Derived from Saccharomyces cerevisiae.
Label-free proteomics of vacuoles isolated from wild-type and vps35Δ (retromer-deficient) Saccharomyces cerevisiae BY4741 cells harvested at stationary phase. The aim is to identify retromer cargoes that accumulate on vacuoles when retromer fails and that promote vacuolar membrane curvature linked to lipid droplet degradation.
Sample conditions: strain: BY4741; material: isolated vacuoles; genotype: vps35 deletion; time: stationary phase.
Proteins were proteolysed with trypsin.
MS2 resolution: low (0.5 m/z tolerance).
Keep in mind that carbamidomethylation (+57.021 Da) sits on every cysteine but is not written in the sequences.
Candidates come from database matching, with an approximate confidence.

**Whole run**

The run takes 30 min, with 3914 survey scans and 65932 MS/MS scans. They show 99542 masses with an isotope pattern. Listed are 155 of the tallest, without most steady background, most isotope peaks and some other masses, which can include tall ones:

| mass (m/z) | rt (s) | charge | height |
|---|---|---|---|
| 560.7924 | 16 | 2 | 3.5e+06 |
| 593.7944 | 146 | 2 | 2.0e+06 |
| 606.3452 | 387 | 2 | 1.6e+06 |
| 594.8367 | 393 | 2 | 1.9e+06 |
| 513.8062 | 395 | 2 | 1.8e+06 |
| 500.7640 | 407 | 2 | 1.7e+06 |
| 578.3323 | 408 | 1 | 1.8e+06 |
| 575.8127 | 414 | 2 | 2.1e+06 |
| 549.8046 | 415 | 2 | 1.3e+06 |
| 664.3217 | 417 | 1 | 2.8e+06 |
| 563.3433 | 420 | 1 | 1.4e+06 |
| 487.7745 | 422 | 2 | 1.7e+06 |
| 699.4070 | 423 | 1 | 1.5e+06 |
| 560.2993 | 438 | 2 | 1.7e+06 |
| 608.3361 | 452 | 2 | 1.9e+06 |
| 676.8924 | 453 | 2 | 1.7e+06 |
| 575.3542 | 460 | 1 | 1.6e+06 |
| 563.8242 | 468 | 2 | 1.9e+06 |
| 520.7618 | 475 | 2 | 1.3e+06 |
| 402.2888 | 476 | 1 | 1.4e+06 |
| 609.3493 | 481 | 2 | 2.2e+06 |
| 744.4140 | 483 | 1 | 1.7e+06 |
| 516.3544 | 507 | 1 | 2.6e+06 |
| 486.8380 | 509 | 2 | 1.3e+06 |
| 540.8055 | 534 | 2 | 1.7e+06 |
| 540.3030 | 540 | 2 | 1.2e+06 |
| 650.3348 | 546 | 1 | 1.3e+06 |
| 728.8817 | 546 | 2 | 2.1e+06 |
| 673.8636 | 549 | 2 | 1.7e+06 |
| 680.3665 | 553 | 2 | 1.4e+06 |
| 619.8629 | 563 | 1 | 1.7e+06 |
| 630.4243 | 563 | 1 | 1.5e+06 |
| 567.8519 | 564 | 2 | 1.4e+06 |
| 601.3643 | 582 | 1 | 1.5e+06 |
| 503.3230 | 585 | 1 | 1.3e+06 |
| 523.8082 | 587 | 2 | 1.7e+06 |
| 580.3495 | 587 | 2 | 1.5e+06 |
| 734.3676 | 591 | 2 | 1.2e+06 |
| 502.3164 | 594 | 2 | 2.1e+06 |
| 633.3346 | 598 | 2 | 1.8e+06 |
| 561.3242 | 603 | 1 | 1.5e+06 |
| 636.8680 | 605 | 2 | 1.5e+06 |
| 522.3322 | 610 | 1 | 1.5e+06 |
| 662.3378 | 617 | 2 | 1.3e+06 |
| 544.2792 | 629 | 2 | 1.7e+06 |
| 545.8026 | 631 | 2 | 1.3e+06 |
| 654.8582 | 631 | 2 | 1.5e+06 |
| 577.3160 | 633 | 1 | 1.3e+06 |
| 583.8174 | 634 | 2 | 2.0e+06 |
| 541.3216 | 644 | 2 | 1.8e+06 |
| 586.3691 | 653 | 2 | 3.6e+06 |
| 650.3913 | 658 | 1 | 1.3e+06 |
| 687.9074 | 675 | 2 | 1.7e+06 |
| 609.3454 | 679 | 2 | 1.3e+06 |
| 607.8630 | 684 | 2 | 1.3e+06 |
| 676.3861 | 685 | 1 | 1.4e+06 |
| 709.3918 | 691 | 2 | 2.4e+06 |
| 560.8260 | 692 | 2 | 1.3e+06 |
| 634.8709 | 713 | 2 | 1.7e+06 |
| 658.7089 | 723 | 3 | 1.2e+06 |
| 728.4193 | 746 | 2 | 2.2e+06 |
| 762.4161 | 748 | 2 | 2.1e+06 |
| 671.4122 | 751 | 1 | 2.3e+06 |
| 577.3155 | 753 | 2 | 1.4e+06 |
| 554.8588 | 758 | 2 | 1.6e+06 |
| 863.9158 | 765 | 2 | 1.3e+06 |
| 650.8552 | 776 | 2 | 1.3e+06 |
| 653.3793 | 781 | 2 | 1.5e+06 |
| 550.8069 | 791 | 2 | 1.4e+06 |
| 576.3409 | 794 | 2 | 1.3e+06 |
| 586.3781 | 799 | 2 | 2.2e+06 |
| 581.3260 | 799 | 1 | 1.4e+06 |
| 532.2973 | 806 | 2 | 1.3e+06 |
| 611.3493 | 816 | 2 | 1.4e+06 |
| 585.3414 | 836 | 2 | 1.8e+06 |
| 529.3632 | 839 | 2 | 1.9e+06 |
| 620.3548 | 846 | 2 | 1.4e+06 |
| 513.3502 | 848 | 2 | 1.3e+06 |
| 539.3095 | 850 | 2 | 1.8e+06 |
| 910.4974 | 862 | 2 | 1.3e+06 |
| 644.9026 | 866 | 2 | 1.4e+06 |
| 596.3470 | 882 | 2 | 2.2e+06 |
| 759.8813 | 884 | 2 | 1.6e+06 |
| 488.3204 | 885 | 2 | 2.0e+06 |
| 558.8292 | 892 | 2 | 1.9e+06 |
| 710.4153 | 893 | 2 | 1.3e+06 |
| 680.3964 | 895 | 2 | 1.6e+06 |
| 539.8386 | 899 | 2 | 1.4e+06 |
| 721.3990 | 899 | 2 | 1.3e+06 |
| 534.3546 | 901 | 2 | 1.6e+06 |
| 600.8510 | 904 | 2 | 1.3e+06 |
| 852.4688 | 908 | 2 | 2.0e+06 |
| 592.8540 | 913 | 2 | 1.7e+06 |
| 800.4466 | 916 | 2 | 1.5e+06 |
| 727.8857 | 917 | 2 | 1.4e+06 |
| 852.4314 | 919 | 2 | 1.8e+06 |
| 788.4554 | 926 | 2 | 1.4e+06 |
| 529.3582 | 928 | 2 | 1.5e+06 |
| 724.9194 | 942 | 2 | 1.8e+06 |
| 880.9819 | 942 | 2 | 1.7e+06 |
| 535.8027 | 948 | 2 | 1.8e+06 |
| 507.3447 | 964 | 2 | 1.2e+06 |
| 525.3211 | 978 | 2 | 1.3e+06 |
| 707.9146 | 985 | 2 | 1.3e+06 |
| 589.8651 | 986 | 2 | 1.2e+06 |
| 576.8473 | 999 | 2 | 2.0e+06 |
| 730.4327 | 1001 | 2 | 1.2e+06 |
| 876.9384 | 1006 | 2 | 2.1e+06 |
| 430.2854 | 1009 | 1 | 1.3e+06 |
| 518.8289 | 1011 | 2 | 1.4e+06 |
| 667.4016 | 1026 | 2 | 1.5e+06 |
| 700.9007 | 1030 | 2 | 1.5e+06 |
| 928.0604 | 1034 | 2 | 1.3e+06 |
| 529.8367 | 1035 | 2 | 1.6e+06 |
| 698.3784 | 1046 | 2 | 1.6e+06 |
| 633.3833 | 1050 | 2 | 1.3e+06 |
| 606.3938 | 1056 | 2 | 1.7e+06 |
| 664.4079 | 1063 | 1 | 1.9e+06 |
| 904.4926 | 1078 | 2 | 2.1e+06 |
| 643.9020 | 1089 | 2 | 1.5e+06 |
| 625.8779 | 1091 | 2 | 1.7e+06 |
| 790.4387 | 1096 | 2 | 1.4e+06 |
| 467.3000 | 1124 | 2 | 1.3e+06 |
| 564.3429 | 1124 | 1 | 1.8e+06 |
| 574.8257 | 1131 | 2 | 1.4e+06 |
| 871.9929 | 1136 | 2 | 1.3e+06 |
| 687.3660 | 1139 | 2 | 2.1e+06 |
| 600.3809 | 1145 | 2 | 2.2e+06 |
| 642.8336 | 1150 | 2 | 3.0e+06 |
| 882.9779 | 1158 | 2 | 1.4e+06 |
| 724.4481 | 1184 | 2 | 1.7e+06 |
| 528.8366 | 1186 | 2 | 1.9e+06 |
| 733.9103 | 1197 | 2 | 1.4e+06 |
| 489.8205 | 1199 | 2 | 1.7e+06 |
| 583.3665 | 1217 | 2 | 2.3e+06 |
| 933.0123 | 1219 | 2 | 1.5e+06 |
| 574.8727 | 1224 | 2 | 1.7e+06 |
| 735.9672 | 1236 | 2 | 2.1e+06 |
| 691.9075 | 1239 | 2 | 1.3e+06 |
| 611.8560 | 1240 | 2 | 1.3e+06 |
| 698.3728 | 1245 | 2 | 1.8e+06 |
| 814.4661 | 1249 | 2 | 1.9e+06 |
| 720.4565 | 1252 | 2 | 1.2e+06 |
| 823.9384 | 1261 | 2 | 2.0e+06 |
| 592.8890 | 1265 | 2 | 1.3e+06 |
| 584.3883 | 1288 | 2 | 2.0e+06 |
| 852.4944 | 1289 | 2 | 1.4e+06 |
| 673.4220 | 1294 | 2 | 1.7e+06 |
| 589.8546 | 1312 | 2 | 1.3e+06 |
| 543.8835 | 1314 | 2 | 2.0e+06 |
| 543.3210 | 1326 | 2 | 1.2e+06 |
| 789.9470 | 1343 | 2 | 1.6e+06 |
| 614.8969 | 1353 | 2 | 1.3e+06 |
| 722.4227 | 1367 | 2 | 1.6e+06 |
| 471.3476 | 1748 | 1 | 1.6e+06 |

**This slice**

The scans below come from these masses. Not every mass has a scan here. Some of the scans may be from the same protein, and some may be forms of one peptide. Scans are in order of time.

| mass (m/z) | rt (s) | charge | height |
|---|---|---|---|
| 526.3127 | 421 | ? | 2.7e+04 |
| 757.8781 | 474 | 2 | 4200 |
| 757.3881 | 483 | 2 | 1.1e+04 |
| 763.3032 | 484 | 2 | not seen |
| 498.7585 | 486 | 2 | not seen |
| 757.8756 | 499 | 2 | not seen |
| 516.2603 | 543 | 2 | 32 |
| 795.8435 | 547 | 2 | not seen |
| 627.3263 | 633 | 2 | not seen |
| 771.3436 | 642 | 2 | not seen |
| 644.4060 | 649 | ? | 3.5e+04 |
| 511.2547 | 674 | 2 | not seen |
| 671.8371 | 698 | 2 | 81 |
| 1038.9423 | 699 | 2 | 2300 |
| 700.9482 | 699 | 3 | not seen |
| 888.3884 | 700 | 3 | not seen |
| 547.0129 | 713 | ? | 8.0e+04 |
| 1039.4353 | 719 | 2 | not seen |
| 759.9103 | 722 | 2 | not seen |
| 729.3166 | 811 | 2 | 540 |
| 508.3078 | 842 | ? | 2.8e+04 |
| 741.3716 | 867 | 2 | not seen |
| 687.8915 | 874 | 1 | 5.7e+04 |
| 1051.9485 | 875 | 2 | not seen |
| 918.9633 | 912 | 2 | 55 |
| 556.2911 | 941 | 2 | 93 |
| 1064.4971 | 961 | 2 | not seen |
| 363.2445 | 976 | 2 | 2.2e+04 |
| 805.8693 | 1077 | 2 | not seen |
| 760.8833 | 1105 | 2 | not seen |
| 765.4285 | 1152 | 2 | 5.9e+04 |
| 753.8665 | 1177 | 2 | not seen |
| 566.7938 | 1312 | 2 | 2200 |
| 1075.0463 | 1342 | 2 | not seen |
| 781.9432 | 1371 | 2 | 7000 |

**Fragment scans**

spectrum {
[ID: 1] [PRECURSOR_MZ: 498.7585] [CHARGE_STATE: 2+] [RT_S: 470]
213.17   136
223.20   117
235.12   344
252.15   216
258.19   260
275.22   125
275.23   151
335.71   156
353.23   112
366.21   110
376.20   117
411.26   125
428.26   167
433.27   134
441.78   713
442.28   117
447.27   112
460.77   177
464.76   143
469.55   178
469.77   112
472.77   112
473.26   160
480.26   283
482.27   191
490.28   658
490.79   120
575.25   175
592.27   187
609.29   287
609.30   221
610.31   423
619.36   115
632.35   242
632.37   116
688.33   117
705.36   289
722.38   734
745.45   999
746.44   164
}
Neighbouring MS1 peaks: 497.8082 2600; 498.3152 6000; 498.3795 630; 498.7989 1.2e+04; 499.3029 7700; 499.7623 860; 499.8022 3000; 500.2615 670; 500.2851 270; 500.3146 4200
Assigned peaks: 275.23 y2, 632.35 y5, 745.45 y6, 441.78 y7^2+, 252.15 b2, 480.26 b4, 609.29 b5, 722.38 b6, 258.19 y2-NH3, 235.12 b2-NH3, 592.27 b5-NH3, 705.36 b6-NH3, 746.44 y6 M+1
Candidate sequences:
- NHLDELQK - 99%
From: Structural maintenance of chromosomes protein 1 (SMC1, P32908)

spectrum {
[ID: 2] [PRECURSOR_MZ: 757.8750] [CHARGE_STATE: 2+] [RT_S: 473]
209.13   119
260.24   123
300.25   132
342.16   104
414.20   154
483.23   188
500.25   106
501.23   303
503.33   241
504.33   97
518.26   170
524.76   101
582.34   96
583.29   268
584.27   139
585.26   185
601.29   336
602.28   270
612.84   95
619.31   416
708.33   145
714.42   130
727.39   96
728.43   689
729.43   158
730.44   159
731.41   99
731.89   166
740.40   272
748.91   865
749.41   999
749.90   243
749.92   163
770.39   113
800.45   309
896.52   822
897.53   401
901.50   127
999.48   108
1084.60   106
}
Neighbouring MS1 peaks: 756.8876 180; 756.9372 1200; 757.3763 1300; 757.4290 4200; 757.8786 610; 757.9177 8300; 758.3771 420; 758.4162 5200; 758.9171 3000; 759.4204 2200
Assigned peaks: 260.24 y2, 503.33 y4, 728.43 y6, 896.52 y8, 1084.60 y10, 518.26 b5, 619.31 b6, 300.25 b3-NH3, 414.20 b4-NH3, 500.25 b5-H2O, 501.23 b5-NH3, 601.29 b6-H2O, 770.39 b8-NH3, 748.91 prec-H2O^2+, 504.33 y4 M+1, 729.43 y6 M+1, 897.53 y8 M+1
Candidate sequences:
- QTSNSTPAPQN(deam)QIK - 50%
- QTSNSTPAPQNQ(deam)IK - 30%
- QTSNSTPAPQ(deam)NQIK - 5%
From: Vesicle-associated membrane protein-associated protein SCS2 (SCS2, P40075)

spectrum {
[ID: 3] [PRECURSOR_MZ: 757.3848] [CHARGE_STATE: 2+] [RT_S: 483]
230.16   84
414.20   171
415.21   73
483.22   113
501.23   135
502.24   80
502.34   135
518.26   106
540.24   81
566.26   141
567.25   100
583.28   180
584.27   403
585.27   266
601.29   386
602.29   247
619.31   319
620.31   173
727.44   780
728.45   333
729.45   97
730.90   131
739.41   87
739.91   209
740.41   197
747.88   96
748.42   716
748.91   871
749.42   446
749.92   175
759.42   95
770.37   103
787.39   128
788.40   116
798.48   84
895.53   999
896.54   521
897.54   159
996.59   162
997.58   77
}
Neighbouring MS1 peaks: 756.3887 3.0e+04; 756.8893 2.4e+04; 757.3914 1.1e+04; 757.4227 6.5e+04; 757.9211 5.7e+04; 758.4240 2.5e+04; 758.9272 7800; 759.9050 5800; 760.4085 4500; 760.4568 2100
Assigned peaks: 502.34 y4, 727.44 y6, 798.48 y7, 895.53 y8, 996.59 y9, 230.16 b2, 518.26 b5, 619.31 b6, 787.39 b8, 414.20 b4-NH3, 501.23 b5-NH3, 601.29 b6-H2O, 770.37 b8-NH3, 759.42 a8, 748.42 prec-H2O^2+, 620.31 b6 M+1, 728.45 y6 M+1, 896.54 y8 M+1, 997.58 y9 M+1
Candidate sequences:
- QTSNSTPAPQNQIK - 90%
From: Vesicle-associated membrane protein-associated protein SCS2 (SCS2, P40075)

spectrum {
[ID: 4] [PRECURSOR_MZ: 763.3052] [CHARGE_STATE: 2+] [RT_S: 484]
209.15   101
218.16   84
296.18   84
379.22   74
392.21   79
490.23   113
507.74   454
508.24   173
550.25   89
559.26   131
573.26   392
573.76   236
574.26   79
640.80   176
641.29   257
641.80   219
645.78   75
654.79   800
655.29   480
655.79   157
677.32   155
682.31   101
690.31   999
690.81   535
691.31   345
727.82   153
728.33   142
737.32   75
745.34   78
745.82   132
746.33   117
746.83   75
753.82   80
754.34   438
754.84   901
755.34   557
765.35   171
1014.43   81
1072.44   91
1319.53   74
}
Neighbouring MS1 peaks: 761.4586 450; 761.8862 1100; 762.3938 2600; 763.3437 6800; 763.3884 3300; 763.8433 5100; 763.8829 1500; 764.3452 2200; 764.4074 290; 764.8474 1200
Assigned peaks: 218.16 y2, 727.82 y12^2+, 209.15 b2, 296.18 b3, 1014.43 b9, 507.74 b9^2+, 573.26 b10^2+, 654.79 b11^2+, 690.31 b12^2+, 746.33 y6-H2O, 379.22 b4-H2O, 745.34 b7-NH3, 645.78 b11-H2O^2+, 754.34 prec-H2O^2+
Candidate sequences:
- AHSTYSDHDMYAQ - 99%
From: SUR7 family protein FMP45 (FMP45, Q07651)

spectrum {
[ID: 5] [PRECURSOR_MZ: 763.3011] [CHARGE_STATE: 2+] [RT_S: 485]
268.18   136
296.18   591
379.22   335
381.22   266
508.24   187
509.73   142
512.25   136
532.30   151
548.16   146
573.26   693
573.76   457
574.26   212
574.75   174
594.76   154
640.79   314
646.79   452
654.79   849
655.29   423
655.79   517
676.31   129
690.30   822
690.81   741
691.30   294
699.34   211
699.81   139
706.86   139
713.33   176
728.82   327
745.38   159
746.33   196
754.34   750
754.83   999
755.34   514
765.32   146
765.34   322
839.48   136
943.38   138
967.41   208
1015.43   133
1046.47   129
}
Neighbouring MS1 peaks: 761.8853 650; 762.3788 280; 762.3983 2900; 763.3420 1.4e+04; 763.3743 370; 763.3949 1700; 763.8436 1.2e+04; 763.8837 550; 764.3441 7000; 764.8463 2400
Same precursor as scan 4 and at about the same time. Recurring here: scan 4's b3, b10^2+, b11^2+ and b12^2+.
Assigned peaks: 381.22 y3, 512.25 y4, 296.18 b3, 573.26 b10^2+, 654.79 b11^2+, 690.30 b12^2+, 746.33 y6-H2O, 379.22 b4-H2O, 268.18 a3, 532.30 a5, 754.34 prec-H2O^2+
Candidate sequences:
- AHSTYSDHDMYAQ - 90%
From: SUR7 family protein FMP45 (FMP45, Q07651)

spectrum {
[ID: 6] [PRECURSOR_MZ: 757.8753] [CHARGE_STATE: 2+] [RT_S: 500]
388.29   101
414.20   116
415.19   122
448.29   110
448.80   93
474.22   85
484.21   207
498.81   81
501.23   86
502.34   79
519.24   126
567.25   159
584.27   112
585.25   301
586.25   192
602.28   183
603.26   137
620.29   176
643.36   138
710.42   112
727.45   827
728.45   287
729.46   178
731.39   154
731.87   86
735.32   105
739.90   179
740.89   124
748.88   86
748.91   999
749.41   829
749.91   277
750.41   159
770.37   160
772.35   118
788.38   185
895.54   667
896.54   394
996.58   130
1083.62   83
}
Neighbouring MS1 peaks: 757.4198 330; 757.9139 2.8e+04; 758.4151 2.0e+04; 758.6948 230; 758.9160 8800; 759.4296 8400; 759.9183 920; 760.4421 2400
Relative to scan 3, this peptide measures about 0.98 Da heavier. Shared peaks include that scan's y6, y8 and y9.
Assigned peaks: 388.29 y3, 727.45 y6, 895.54 y8, 448.29 y8^2+, 996.58 y9, 498.81 y9^2+, 1083.62 y10, 643.36 y12^2+, 519.24 b5, 620.29 b6, 788.38 b8, 710.42 y6-NH3, 414.20 b4-H2O, 415.19 b4-NH3, 501.23 b5-H2O, 602.28 b6-H2O, 770.37 b8-H2O, 748.91 prec-H2O^2+, 728.45 y6 M+1, 896.54 y8 M+1
Candidate sequences:
- QTSN(deam)STPAPQNQIK - 85%
- Q(deam)TSNSTPAPQNQIK - 10%
From: Vesicle-associated membrane protein-associated protein SCS2 (SCS2, P40075)

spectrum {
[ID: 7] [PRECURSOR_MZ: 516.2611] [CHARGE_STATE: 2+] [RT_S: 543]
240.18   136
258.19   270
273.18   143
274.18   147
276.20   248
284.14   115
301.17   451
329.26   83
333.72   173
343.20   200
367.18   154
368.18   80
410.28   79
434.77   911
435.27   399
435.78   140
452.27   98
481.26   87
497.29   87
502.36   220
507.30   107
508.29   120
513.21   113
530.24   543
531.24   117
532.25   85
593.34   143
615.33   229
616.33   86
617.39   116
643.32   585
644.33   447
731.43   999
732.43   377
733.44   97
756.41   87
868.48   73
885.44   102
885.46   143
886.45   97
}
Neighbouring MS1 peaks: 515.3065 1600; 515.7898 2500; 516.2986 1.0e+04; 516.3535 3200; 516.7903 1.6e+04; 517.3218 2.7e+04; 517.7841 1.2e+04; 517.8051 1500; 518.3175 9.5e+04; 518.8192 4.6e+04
Assigned peaks: 276.20 y2, 502.36 y4, 617.39 y5, 731.43 y6, 434.77 y7^2+, 301.17 b2, 530.24 b4, 643.32 b5, 756.41 b6, 885.46 b7, 258.19 y2-H2O, 513.21 b4-NH3, 273.18 a2, 615.33 a5, 507.30 prec-H2O^2+, 531.24 b4 M+1, 732.43 y6 M+1, 886.45 b7 M+1
Candidate sequences:
- YHNDLIEK - 99%
From: Structural maintenance of chromosomes protein 1 (SMC1, P32908)

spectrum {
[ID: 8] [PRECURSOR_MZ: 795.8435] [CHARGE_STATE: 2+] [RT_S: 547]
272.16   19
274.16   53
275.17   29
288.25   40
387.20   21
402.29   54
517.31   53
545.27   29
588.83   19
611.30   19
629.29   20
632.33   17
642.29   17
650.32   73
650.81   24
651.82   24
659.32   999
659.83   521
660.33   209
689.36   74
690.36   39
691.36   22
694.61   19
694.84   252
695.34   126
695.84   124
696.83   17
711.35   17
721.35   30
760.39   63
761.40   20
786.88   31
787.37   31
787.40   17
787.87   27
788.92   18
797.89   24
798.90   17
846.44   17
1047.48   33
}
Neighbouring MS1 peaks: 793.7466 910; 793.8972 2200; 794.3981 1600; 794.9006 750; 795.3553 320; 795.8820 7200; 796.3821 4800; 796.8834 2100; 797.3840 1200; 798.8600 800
Assigned peaks: 288.25 y2, 402.29 y3, 689.36 y6, 760.39 y7, 659.32 y13^2+, 694.84 y14^2+, 274.16 b3, 545.27 b6, 660.33 b7, 650.32 y13-H2O^2+, 721.35 y15-H2O^2+, 642.29 b7-H2O, 786.88 prec-H2O^2+, 690.36 y6 M+1, 761.40 y7 M+1
Candidate sequences:
- MAAPSSDGNAGDDNLR - 99%
From: Vacuolar lysine transporter YPQ1 (YPQ1, Q12010)

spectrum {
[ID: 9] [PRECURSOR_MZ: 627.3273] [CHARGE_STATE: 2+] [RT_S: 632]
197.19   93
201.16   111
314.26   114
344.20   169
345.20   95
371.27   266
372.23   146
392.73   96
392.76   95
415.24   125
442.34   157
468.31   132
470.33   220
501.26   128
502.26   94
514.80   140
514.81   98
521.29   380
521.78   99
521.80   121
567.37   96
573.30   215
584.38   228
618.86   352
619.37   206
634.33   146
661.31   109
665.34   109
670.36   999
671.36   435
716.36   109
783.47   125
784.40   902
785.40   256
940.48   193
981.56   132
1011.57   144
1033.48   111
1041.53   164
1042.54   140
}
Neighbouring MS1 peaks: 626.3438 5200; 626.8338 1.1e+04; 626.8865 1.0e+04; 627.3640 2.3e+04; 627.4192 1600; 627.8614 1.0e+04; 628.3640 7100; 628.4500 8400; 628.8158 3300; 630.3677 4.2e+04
Assigned peaks: 670.36 y6, 784.40 y7, 392.73 y7^2+, 940.48 y8, 314.26 b3, 470.33 b4, 584.38 b5, 567.37 b5-NH3, 442.34 a4, 671.36 y6 M+1, 785.40 y7 M+1
Candidate sequences:
- IISRNGDTSYK - 75%
From: Structural maintenance of chromosomes protein 1 (SMC1, P32908), if the peptide is right

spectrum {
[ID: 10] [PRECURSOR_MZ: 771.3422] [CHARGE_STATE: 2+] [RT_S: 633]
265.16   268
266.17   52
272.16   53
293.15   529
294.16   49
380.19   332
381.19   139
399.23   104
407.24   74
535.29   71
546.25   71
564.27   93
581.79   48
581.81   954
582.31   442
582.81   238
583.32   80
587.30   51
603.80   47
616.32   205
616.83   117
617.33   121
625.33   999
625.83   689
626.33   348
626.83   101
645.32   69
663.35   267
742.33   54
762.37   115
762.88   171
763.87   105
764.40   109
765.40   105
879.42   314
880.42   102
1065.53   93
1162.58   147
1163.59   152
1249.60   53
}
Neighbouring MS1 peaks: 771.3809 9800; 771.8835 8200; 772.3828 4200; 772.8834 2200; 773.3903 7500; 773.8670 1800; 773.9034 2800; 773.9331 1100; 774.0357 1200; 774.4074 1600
Assigned peaks: 407.24 y3, 535.29 y4, 764.40 y7, 879.42 y8, 1065.53 y10, 1162.58 y11, 581.81 y11^2+, 625.33 y12^2+, 293.15 b2, 380.19 b3, 564.27 b5, 616.32 y12-H2O^2+, 546.25 b5-H2O, 265.16 a2, 663.35 b6 or y6, 762.37 prec-H2O^2+, 880.42 y8 M+1
Candidate sequences:
- YESPSVDTGAQMEK - 99%
From: SUR7 family protein FMP45 (FMP45, Q07651)

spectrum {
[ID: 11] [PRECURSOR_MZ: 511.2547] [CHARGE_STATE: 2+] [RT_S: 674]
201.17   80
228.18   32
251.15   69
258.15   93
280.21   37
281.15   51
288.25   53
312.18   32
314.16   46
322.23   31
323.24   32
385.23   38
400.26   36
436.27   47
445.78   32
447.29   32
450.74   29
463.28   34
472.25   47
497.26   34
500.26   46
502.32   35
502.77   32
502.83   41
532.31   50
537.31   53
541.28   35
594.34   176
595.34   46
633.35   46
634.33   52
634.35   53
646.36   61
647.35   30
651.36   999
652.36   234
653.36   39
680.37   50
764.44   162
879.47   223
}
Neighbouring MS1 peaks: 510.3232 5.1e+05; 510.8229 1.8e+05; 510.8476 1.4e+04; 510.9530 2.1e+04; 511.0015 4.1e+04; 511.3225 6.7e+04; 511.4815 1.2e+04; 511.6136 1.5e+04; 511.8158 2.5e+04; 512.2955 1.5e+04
Assigned peaks: 322.23 y2, 436.27 y3, 537.31 y4, 594.34 y5, 651.36 y6, 764.44 y7, 879.47 y8, 258.15 b3, 633.35 y6-H2O, 634.35 y6-NH3, 400.26 a5, 502.32 prec-H2O^2+, 595.34 y5 M+1, 652.36 y6 M+1
Candidate sequences:
- AADLGGTNFR - 99%
From: Glucokinase-1 (GLK1, P17709)

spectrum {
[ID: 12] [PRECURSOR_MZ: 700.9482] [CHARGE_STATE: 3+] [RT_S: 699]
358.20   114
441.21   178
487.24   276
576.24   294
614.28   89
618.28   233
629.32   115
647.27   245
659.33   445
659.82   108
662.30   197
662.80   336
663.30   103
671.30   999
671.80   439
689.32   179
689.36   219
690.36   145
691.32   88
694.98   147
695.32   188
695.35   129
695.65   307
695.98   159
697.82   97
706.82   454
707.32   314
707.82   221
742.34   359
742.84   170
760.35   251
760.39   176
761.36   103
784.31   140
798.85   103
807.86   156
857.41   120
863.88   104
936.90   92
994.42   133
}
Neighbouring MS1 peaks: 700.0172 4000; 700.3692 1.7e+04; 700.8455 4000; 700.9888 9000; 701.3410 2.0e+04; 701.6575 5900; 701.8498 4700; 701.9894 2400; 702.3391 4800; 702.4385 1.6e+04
Assigned peaks: -
Candidate sequences: unidentified

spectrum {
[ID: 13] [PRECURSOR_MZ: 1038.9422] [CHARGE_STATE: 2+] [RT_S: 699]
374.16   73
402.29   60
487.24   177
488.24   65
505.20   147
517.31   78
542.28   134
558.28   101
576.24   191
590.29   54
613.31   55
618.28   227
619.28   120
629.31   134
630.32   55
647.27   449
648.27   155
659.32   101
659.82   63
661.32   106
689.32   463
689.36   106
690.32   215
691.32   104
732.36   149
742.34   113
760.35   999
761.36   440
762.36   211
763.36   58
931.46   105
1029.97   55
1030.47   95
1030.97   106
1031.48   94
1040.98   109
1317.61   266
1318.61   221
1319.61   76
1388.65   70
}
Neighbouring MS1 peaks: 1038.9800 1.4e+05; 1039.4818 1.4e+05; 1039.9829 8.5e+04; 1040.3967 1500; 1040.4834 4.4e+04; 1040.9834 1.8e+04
Relative to scan 8, the neutral mass is about 486.20 Da heavier. Recurring here: scan 8's y3 and y13^2+. Moved by the same mass: that scan's b6 to 1031.48 (b10 here).
Assigned peaks: 402.29 y3, 517.31 y4, 931.46 y9, 1317.61 y13, 659.32 y13^2+, 487.24 b4, 618.28 b5, 1031.48 b10, 558.28 y11-H2O^2+, 590.29 a5, 661.32 a6, 732.36 a7, 689.32 y6 or b6, 742.34 b7-H2O or y7-H2O, 760.35 y7 or b7, 1029.97 prec-H2O^2+, 488.24 b4 M+1, 619.28 b5 M+1, 1318.61 y13 M+1
Candidate sequences:
- IDEEMAAPSSDGNAGDDNLR - 99%
From: Vacuolar lysine transporter YPQ1 (YPQ1, Q12010)

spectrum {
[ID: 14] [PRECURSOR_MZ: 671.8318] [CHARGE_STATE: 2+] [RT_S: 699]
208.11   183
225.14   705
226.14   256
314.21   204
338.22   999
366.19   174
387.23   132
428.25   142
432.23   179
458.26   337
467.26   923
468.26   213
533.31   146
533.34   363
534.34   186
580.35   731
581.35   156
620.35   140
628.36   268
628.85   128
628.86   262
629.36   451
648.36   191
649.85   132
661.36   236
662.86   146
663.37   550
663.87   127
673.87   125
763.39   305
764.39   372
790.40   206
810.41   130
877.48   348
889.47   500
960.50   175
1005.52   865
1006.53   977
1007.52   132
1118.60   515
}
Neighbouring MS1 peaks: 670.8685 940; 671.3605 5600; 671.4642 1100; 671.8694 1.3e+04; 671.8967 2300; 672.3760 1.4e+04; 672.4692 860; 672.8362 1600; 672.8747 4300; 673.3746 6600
Assigned peaks: 533.34 y5, 648.36 y6, 763.39 y7, 1005.52 y9, 1118.60 y10, 628.36 y11^2+, 225.14 b2, 338.22 b3, 467.26 b4, 580.35 b5, 810.41 b7, 428.25 y4-H2O, 208.11 b2-NH3, 662.86 prec-H2O^2+, 468.26 b4 M+1, 581.35 b5 M+1
Candidate sequences:
- SHIEIDDSTGLR - 99%
From: Glucokinase-1 (GLK1, P17709)

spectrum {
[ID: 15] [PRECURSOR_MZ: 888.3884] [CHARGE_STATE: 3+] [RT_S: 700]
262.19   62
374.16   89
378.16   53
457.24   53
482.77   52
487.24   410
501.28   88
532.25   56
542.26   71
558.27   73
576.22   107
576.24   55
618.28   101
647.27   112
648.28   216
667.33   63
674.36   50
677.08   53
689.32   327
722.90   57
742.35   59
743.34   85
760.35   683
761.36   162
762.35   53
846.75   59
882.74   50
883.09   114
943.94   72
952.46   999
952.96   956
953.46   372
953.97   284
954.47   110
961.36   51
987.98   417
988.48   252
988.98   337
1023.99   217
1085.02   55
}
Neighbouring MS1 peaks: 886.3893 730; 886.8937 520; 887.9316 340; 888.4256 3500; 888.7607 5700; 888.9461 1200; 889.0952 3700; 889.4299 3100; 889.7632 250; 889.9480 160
Assigned peaks: 262.19 y2, 987.98 y19^2+, 487.24 b4, 618.28 b5, 689.32 b6, 760.35 b7, 457.24 y4-H2O, 742.35 b7-H2O, 743.34 y6-H2O or b7-NH3, 882.74 prec-H2O^3+
Candidate sequences:
- IDEEMAAPSSDGNAGDDNLR(cit)EVNSR - 40%
- IDEEMAAPSSDGNAGDDNLREVN(deam)SR - 25%
From: Vacuolar lysine transporter YPQ1 (YPQ1, Q12010), if the peptide is right

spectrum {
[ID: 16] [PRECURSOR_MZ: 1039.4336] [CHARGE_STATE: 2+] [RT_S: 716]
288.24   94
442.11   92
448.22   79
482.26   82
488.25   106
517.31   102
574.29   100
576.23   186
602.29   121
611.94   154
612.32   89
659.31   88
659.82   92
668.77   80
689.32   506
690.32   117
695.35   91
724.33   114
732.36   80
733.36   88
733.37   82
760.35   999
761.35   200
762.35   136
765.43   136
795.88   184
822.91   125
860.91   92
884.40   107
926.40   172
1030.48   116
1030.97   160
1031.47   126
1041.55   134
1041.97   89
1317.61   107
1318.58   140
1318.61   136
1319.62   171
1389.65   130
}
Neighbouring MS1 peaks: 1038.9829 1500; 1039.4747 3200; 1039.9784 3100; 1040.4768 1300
Assigned peaks: 288.24 y2, 690.32 y6, 761.35 y7, 1318.58 y13, 659.82 y13^2+, 1389.65 y14, 695.35 y14^2+, 860.91 y17^2+, 689.32 b6, 760.35 b7, 1031.47 b10, 1317.61 b13, 926.40 b9-H2O, 732.36 a7
Candidate sequences:
- IDEEMAAPSSDGNAGDDN(deam)LR - 80%
From: Vacuolar lysine transporter YPQ1 (YPQ1, Q12010), if the peptide is right

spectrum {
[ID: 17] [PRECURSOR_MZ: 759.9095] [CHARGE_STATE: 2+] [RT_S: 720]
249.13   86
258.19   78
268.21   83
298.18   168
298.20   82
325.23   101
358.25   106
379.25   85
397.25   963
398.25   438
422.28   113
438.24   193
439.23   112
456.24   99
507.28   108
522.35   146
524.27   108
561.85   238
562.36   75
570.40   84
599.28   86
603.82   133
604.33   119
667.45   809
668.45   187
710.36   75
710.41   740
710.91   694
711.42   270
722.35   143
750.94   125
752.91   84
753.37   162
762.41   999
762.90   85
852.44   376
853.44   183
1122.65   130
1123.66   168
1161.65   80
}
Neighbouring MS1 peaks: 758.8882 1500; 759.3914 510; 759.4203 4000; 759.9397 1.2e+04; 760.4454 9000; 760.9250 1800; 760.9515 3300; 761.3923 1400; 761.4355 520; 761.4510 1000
Assigned peaks: 570.40 y5, 667.45 y6, 1122.65 y10, 561.85 y10^2+, 710.41 y13^2+, 268.21 b3, 397.25 b4, 852.44 b8, 456.24 y4-NH3, 379.25 b4-H2O, 750.94 prec-H2O^2+, 668.45 y6 M+1, 853.44 b8 M+1
Candidate sequences:
- VPAEPETQPPVQVK - 85%
From: Vesicle-associated membrane protein-associated protein SCS2 (SCS2, P40075)

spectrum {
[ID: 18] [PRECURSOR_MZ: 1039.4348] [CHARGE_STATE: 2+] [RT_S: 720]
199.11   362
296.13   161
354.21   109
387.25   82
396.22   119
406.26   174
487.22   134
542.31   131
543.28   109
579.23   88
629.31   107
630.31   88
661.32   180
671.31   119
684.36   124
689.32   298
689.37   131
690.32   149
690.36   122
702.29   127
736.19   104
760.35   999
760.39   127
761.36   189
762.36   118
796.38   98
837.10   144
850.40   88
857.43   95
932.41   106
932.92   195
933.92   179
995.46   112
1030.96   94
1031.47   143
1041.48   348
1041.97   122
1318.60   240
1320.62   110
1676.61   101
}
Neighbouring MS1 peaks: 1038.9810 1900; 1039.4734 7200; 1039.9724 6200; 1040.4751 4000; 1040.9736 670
Assigned peaks: 690.32 y6, 761.36 y7, 932.41 y9, 1318.60 y13, 796.38 y16^2+, 487.22 b4, 689.32 b6, 760.35 b7, 857.43 b8, 1031.47 b10, 671.31 b6-H2O, 661.32 a6, 762.36 y7 M+1
Candidate sequences:
- IDEEMAAPSSDGNAGDDN(deam)LR - 65%
From: Vacuolar lysine transporter YPQ1 (YPQ1, Q12010), if the peptide is right

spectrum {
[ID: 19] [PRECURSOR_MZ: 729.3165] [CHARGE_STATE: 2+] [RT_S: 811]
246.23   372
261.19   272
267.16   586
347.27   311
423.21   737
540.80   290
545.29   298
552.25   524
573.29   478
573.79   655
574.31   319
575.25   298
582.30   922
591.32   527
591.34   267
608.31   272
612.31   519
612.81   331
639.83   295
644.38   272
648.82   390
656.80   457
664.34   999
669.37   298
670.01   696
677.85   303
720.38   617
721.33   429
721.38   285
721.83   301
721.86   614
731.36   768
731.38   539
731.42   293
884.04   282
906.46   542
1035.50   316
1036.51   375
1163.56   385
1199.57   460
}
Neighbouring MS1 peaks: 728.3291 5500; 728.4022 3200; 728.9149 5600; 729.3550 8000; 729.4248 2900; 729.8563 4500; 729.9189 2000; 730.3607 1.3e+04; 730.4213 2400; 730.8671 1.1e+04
Assigned peaks: 246.23 y2, 347.27 y3, 591.32 y5, 906.46 y7, 1035.50 y8, 1163.56 y9, 582.30 y9^2+, 423.21 b3, 552.25 b4, 267.16 a2
Candidate sequences:
- MYQEWEDETVK - 99%
From: Kinetochore-associated protein NSL1 (NSL1, Q12143)

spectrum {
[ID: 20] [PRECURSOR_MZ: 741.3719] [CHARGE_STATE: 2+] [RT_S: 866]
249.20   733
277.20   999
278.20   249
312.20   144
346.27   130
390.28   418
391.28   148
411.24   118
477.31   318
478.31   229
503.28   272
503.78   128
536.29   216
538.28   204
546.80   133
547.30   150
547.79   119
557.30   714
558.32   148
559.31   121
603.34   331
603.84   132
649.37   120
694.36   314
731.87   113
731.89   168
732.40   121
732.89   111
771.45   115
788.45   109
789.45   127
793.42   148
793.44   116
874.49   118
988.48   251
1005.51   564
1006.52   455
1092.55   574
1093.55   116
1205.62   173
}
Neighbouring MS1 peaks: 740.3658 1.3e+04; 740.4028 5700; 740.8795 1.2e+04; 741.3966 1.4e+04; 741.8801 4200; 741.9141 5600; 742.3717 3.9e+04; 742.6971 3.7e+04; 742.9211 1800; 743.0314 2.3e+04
Assigned peaks: 557.30 y5, 694.36 y6, 793.42 y7, 1005.51 y9, 503.28 y9^2+, 1092.55 y10, 546.80 y10^2+, 1205.62 y11, 603.34 y11^2+, 277.20 b2, 390.28 b3, 477.31 b4, 788.45 b7, 988.48 y9-NH3, 249.20 a2, 732.40 prec-H2O^2+, 391.28 b3 M+1, 558.32 y5 M+1, 1006.52 y9 M+1
Candidate sequences:
- YLISPDVHPAQNQ - 99%
From: Vesicle-associated membrane protein-associated protein SCS2 (SCS2, P40075)

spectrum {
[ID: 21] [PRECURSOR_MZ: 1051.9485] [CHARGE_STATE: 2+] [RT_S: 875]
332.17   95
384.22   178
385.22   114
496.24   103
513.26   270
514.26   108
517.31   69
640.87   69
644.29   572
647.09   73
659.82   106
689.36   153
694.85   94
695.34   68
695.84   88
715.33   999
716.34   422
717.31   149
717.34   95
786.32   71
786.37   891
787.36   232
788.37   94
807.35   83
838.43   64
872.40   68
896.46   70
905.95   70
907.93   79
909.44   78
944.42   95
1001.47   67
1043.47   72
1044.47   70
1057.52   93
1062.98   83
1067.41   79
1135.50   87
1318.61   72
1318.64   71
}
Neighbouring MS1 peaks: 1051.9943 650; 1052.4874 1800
Assigned peaks: 517.31 y4, 689.36 y6, 694.85 y14^2+, 384.22 b3, 513.26 b4, 644.29 b5, 715.33 b6, 786.37 b7, 1057.52 b10, 496.24 b4-NH3, 514.26 b4 M+1, 716.34 b6 M+1, 787.36 b7 M+1
Candidate sequences:
- (+26)-IDEEMAAPSSDGNAGDDNLR - 40%
From: Vacuolar lysine transporter YPQ1 (YPQ1, Q12010), if the peptide is right

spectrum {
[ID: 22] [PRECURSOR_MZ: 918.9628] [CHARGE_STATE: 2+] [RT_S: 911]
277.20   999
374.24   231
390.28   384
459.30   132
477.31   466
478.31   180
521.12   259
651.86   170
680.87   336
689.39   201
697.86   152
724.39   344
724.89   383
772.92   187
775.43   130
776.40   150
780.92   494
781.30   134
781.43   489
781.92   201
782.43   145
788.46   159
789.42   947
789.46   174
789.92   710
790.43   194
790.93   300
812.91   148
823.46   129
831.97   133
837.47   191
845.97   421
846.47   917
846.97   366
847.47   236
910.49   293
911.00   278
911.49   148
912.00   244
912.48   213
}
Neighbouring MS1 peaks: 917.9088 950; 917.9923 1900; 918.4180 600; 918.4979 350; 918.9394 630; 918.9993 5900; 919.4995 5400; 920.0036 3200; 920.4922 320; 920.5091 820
Against scan 20, the neutral mass is about 355.18 Da heavier. Recurring here: that scan's b2, b3, b4 and b7. Shifted by that mass, divided by the ion's charge: scan 20's y5 to 912.48 (y8 here), y9^2+ to 680.87 (y12^2+ here), y10^2+ to 724.39 (y13^2+ here), y11^2+ to 780.92 (y14^2+ here).
Assigned peaks: 374.24 y3, 912.48 y8, 680.87 y12^2+, 724.39 y13^2+, 780.92 y14^2+, 277.20 b2, 390.28 b3, 477.31 b4, 689.39 b6, 788.46 b7, 789.42 b14^2+, 845.97 b15^2+, 459.30 b4-H2O, 478.31 b4 M+1
Candidate sequences:
- YLISPDVHPAQNQNIQ - 99%
From: Vesicle-associated membrane protein-associated protein SCS2 (SCS2, P40075)

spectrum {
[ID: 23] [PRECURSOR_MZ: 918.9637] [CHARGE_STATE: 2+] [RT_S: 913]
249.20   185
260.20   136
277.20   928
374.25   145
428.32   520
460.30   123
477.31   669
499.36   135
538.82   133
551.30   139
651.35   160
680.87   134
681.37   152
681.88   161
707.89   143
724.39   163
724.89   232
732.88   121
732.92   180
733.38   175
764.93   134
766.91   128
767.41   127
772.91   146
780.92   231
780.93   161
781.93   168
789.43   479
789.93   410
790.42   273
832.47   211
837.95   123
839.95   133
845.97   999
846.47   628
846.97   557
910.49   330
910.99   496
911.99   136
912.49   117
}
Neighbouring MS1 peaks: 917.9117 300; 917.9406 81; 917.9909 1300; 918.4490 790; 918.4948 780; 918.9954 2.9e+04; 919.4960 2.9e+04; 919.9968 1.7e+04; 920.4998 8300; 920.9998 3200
Same precursor as scan 22 and at about the same time. Shared peaks include that scan's b2, b4, b14^2+, b15^2+, y3, y8, y12^2+ and y13^2+.
Assigned peaks: 260.20 y2, 374.25 y3, 912.49 y8, 680.87 y12^2+, 724.39 y13^2+, 277.20 b2, 477.31 b4, 789.43 b14^2+, 845.97 b15^2+, 249.20 a2
Candidate sequences:
- YLISPDVHPAQNQNIQ - 70%
From: Vesicle-associated membrane protein-associated protein SCS2 (SCS2, P40075), if the peptide is right

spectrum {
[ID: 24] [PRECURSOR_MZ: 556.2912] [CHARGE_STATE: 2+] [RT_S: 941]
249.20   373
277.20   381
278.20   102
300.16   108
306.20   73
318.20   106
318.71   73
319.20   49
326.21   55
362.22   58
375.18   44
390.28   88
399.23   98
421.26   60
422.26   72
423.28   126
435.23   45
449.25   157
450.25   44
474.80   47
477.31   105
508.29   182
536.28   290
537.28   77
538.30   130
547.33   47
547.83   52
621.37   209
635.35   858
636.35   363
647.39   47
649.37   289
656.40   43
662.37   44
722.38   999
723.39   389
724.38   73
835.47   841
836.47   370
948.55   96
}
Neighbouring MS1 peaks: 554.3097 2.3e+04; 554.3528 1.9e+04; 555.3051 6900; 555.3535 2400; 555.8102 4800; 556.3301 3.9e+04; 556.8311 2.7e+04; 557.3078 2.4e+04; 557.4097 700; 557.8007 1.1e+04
Compared with scan 20, the neutral mass is about 370.16 Da lighter. Recurring here: that scan's b2, b3 and b4. Shifted by that mass, divided by the ion's charge: scan 20's y7 to 423.28 (y4 here), y9 to 635.35 (y6 here), y9^2+ to 318.20 (y6^2+ here), y10 to 722.38 (y7 here), y11 to 835.47 (y8 here).
Assigned peaks: 423.28 y4, 538.30 y5, 635.35 y6, 318.20 y6^2+, 722.38 y7, 835.47 y8, 948.55 y9, 474.80 y9^2+, 277.20 b2, 390.28 b3, 477.31 b4, 306.20 y3-H2O, 249.20 a2, 449.25 a4, 547.33 prec-H2O^2+, 636.35 y6 M+1, 723.39 y7 M+1, 836.47 y8 M+1
Candidate sequences:
- YLISPDVHPA - 99%
From: Vesicle-associated membrane protein-associated protein SCS2 (SCS2, P40075)

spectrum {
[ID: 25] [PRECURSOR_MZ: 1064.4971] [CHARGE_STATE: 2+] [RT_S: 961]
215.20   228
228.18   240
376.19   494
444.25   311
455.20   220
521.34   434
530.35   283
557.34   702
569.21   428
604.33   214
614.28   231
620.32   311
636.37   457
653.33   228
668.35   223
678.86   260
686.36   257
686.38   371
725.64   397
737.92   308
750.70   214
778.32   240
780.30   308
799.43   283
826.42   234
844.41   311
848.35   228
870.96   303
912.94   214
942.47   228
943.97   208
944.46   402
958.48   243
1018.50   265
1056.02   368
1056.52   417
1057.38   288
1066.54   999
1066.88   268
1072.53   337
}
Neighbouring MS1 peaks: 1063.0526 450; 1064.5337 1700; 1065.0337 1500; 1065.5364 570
Assigned peaks: 521.34 y4, 636.37 y5, 799.43 y6, 1056.52 y8, 943.97 y16^2+, 444.25 b4, 557.34 b5, 686.38 b6, 844.41 b8, 958.48 b9, 1072.53 b10, 668.35 b6-H2O, 826.42 b8-H2O, 1057.38 y8 M+1
Candidate sequences:
- LQSDIESANNQEYDLNFK - 99%
From: Structural maintenance of chromosomes protein 1 (SMC1, P32908)

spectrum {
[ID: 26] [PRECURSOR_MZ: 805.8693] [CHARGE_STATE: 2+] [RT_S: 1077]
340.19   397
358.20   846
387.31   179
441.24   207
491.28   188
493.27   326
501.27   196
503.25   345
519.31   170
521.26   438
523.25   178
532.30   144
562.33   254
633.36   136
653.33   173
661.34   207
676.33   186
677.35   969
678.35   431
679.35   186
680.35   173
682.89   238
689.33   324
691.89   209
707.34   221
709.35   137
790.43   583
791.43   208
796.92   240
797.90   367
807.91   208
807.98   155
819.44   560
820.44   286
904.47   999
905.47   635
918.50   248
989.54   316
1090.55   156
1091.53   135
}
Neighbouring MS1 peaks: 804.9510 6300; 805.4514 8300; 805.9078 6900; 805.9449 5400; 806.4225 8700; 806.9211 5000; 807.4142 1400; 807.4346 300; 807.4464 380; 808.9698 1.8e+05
Assigned peaks: 491.28 y4, 562.33 y5, 677.35 y6, 790.43 y7, 904.47 y8, 1090.55 y9, 358.20 b3, 521.26 b4, 707.34 b5, 340.19 b3-H2O, 503.25 b4-H2O, 689.33 b5-H2O, 493.27 a4, 796.92 prec-H2O^2+, 678.35 y6 M+1, 791.43 y7 M+1, 905.47 y8 M+1, 1091.53 y9 M+1
Candidate sequences:
- ELDYWNLDANETK - 99%
From: Damage-control phosphatase YMR027W (YMR027W, Q04371)

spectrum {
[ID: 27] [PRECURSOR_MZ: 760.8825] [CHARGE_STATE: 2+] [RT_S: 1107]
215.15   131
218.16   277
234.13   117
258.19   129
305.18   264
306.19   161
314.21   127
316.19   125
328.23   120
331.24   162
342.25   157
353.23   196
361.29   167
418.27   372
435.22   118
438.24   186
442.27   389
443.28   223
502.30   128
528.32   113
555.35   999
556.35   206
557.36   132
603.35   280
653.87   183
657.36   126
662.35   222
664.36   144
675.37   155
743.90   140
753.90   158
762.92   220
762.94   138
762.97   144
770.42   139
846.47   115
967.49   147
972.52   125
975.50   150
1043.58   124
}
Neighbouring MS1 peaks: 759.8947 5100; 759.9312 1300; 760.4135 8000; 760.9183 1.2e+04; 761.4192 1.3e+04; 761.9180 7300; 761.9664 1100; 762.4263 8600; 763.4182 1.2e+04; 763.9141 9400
Assigned peaks: 218.16 y2, 305.18 y3, 418.27 y4, 675.37 y6, 215.15 b2, 314.21 b3, 442.27 b4, 555.35 b5, 846.47 b7, 975.50 b8, 528.32 y5-H2O, 657.36 y6-H2O, 556.35 b5 M+1
Candidate sequences:
- DVVQLYQEQLSAQ - 99%
From: Glucokinase-1 (GLK1, P17709)

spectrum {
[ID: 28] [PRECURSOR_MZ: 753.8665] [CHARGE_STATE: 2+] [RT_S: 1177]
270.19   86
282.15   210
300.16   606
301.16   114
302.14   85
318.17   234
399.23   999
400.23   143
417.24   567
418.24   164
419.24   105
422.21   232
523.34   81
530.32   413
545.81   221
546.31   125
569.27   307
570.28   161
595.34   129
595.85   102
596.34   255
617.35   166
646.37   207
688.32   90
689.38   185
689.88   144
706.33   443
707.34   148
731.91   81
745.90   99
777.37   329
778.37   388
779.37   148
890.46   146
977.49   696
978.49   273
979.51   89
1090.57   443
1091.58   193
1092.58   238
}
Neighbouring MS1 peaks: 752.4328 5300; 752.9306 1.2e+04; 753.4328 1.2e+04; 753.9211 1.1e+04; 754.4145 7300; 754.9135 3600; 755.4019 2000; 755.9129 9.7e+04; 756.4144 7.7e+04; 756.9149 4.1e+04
Assigned peaks: 422.21 y3, 569.27 y4, 706.33 y5, 777.37 y6, 890.46 y7, 977.49 y8, 1090.57 y9, 545.81 y9^2+, 595.34 y10^2+, 318.17 b3, 417.24 b4, 530.32 b5, 617.35 b6, 688.32 y5-H2O, 300.16 b3-H2O, 399.23 b4-H2O, 689.38 y12^2+ or y5-NH3, 400.23 b4-H2O M+1, 418.24 b4 M+1, 707.34 y5 M+1, 978.49 y8 M+1, 1091.58 y9 M+1
Candidate sequences:
- (ac)-SSTVISLAHFCDK - 99%
From: Protein LST7 (LST7, P53237)

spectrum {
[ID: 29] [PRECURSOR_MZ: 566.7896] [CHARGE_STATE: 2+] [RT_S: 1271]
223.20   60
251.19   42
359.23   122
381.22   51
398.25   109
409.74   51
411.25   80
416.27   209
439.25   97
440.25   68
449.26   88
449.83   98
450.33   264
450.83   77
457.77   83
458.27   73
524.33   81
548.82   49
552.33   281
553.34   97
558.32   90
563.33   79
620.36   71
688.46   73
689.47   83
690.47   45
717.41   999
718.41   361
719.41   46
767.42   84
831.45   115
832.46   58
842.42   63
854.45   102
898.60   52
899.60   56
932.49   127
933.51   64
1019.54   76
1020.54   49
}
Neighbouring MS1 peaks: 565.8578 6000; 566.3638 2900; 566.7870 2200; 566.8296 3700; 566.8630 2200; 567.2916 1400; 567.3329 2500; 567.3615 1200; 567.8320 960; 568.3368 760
Assigned peaks: 563.33 y4, 620.36 y5, 717.41 y6, 359.23 y6^2+, 831.45 y7, 932.49 y8, 1019.54 y9, 854.45 b8, 457.77 y8-H2O^2+, 552.33 b6-H2O, 398.25 b4-H2O or y3-H2O, 416.27 y3 or b4, 718.41 y6 M+1, 832.46 y7 M+1, 933.51 y8 M+1, 1020.54 y9 M+1
Candidate sequences:
- LSTNPGFHLF - 99%
From: Glucokinase-1 (GLK1, P17709)

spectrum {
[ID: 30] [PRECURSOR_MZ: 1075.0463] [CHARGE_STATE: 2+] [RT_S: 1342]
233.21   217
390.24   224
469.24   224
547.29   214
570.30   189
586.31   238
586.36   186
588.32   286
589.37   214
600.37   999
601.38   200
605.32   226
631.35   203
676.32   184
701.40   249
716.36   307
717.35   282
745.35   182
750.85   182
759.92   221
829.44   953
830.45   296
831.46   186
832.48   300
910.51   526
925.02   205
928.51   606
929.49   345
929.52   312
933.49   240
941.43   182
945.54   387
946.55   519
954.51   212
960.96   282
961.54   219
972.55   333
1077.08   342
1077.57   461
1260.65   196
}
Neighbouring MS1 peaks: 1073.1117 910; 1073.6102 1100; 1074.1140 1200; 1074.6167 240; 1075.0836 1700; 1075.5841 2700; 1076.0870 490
Assigned peaks: 390.24 y3, 600.37 y5, 945.54 y8, 960.96 y18^2+, 588.32 b7, 716.36 b8, 829.44 b9, 928.51 b10, 469.24 b6-H2O, 570.30 b7-H2O, 910.51 b10-H2O, 601.38 y5 M+1, 929.49 b10 M+1
Candidate sequences:
- DLGGGSTQIVFEPTFPINEK - 90%
From: Guanosine-diphosphatase (GDA1, P32621)

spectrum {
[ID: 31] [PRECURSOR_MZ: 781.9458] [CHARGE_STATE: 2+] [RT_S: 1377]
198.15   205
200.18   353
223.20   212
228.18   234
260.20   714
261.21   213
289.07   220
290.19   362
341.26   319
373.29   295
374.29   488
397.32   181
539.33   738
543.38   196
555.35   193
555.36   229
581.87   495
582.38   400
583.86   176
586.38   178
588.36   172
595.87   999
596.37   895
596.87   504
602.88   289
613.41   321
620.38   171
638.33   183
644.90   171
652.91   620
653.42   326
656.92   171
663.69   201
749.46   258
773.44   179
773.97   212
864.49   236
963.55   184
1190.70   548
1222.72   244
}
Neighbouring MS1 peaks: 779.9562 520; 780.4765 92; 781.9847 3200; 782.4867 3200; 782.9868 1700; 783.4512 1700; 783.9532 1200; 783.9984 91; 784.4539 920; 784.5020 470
Assigned peaks: 260.20 y2, 373.29 y3, 543.38 y5, 1222.72 y11, 228.18 b2, 341.26 b3, 555.36 b5, 539.33 b10^2+, 1190.70 b11, 595.87 b11^2+, 653.42 y6-H2O, 602.88 y11-H2O^2+, 200.18 a2, 864.49 a8
Candidate sequences:
- NILVDLHSQGLLLQ - 99%
From: Glucokinase-1 (GLK1, P17709)

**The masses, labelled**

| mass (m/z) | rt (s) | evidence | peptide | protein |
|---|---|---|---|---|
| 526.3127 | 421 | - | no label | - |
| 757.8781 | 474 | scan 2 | QTSNSTPAPQN(deam)QIK (site uncertain) | SCS2 |
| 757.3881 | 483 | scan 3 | QTSNSTPAPQNQIK | SCS2 |
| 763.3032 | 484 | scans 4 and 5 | AHSTYSDHDMYAQ | FMP45 |
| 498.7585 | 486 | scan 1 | NHLDELQK | SMC1 |
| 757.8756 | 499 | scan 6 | QTSN(deam)STPAPQNQIK (site uncertain) | SCS2 |
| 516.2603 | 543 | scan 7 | YHNDLIEK | SMC1 |
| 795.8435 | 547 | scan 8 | MAAPSSDGNAGDDNLR | YPQ1 |
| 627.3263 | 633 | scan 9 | IISRNGDTSYK (uncertain) | SMC1, if the peptide is right |
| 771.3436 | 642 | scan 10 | YESPSVDTGAQMEK | FMP45 |
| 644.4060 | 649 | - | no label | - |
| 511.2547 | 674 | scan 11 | AADLGGTNFR | GLK1 |
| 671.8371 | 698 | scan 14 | SHIEIDDSTGLR | GLK1 |
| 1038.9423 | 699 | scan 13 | IDEEMAAPSSDGNAGDDNLR | YPQ1 |
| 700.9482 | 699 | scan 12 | no label | - |
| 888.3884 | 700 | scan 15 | IDEEMAAPSSDGNAGDDNLR(cit)EVNSR (only a guess) | YPQ1, if the peptide is right |
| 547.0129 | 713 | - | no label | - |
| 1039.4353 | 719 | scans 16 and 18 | IDEEMAAPSSDGNAGDDN(deam)LR (uncertain) | YPQ1, if the peptide is right |
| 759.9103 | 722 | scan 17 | VPAEPETQPPVQVK | SCS2 |
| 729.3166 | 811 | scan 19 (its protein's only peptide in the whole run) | MYQEWEDETVK | NSL1 (rests on one peptide) |
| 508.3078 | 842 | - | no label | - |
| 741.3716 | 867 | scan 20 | YLISPDVHPAQNQ | SCS2 |
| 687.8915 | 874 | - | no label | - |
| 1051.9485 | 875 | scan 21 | (+26)-IDEEMAAPSSDGNAGDDNLR (only a guess) | YPQ1, if the peptide is right |
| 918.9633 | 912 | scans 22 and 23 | YLISPDVHPAQNQNIQ | SCS2 |
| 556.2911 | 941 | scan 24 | YLISPDVHPA | SCS2 |
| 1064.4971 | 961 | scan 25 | LQSDIESANNQEYDLNFK | SMC1 |
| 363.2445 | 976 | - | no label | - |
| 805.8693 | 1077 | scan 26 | ELDYWNLDANETK | YMR027W |
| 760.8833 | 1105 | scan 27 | DVVQLYQEQLSAQ | GLK1 |
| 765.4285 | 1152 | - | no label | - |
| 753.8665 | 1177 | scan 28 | (ac)-SSTVISLAHFCDK | LST7 |
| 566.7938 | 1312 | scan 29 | LSTNPGFHLF | GLK1 |
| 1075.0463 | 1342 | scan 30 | DLGGGSTQIVFEPTFPINEK | GDA1 |
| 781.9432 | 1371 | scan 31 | NILVDLHSQGLLLQ | GLK1 |

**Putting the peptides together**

- Scans 1, 7 and 25: 3 peptides of Structural maintenance of chromosomes protein 1 (SMC1, P32908). These scans cover residues 474-491, 747-754 and 886-893 of its 1225 residues. Scan 9 may belong here too.
- Scans 2, 3, 6, 17, 20, 22 and 24: 5 peptides of Vesicle-associated membrane protein-associated protein SCS2 (SCS2, P40075). These scans cover residues 125-140, 167-180 and 199-212 of its 244 residues. Scan 23 may belong here too.
- Scans 4, 5 and 10: 2 peptides of SUR7 family protein FMP45 (FMP45, Q07651). These scans cover residues 215-241 of its 309 residues.
- Scans 8 and 13: 2 peptides of Vacuolar lysine transporter YPQ1 (YPQ1, Q12010). These scans cover residues 138-157 of its 308 residues. Scans 15, 16, 18 and 21 may belong here too.
- Scans 11, 14, 27, 29 and 31: 5 peptides of Glucokinase-1 (GLK1, P17709). These scans cover residues 83-92, 193-205, 313-322, 337-350 and 374-385 of its 500 residues.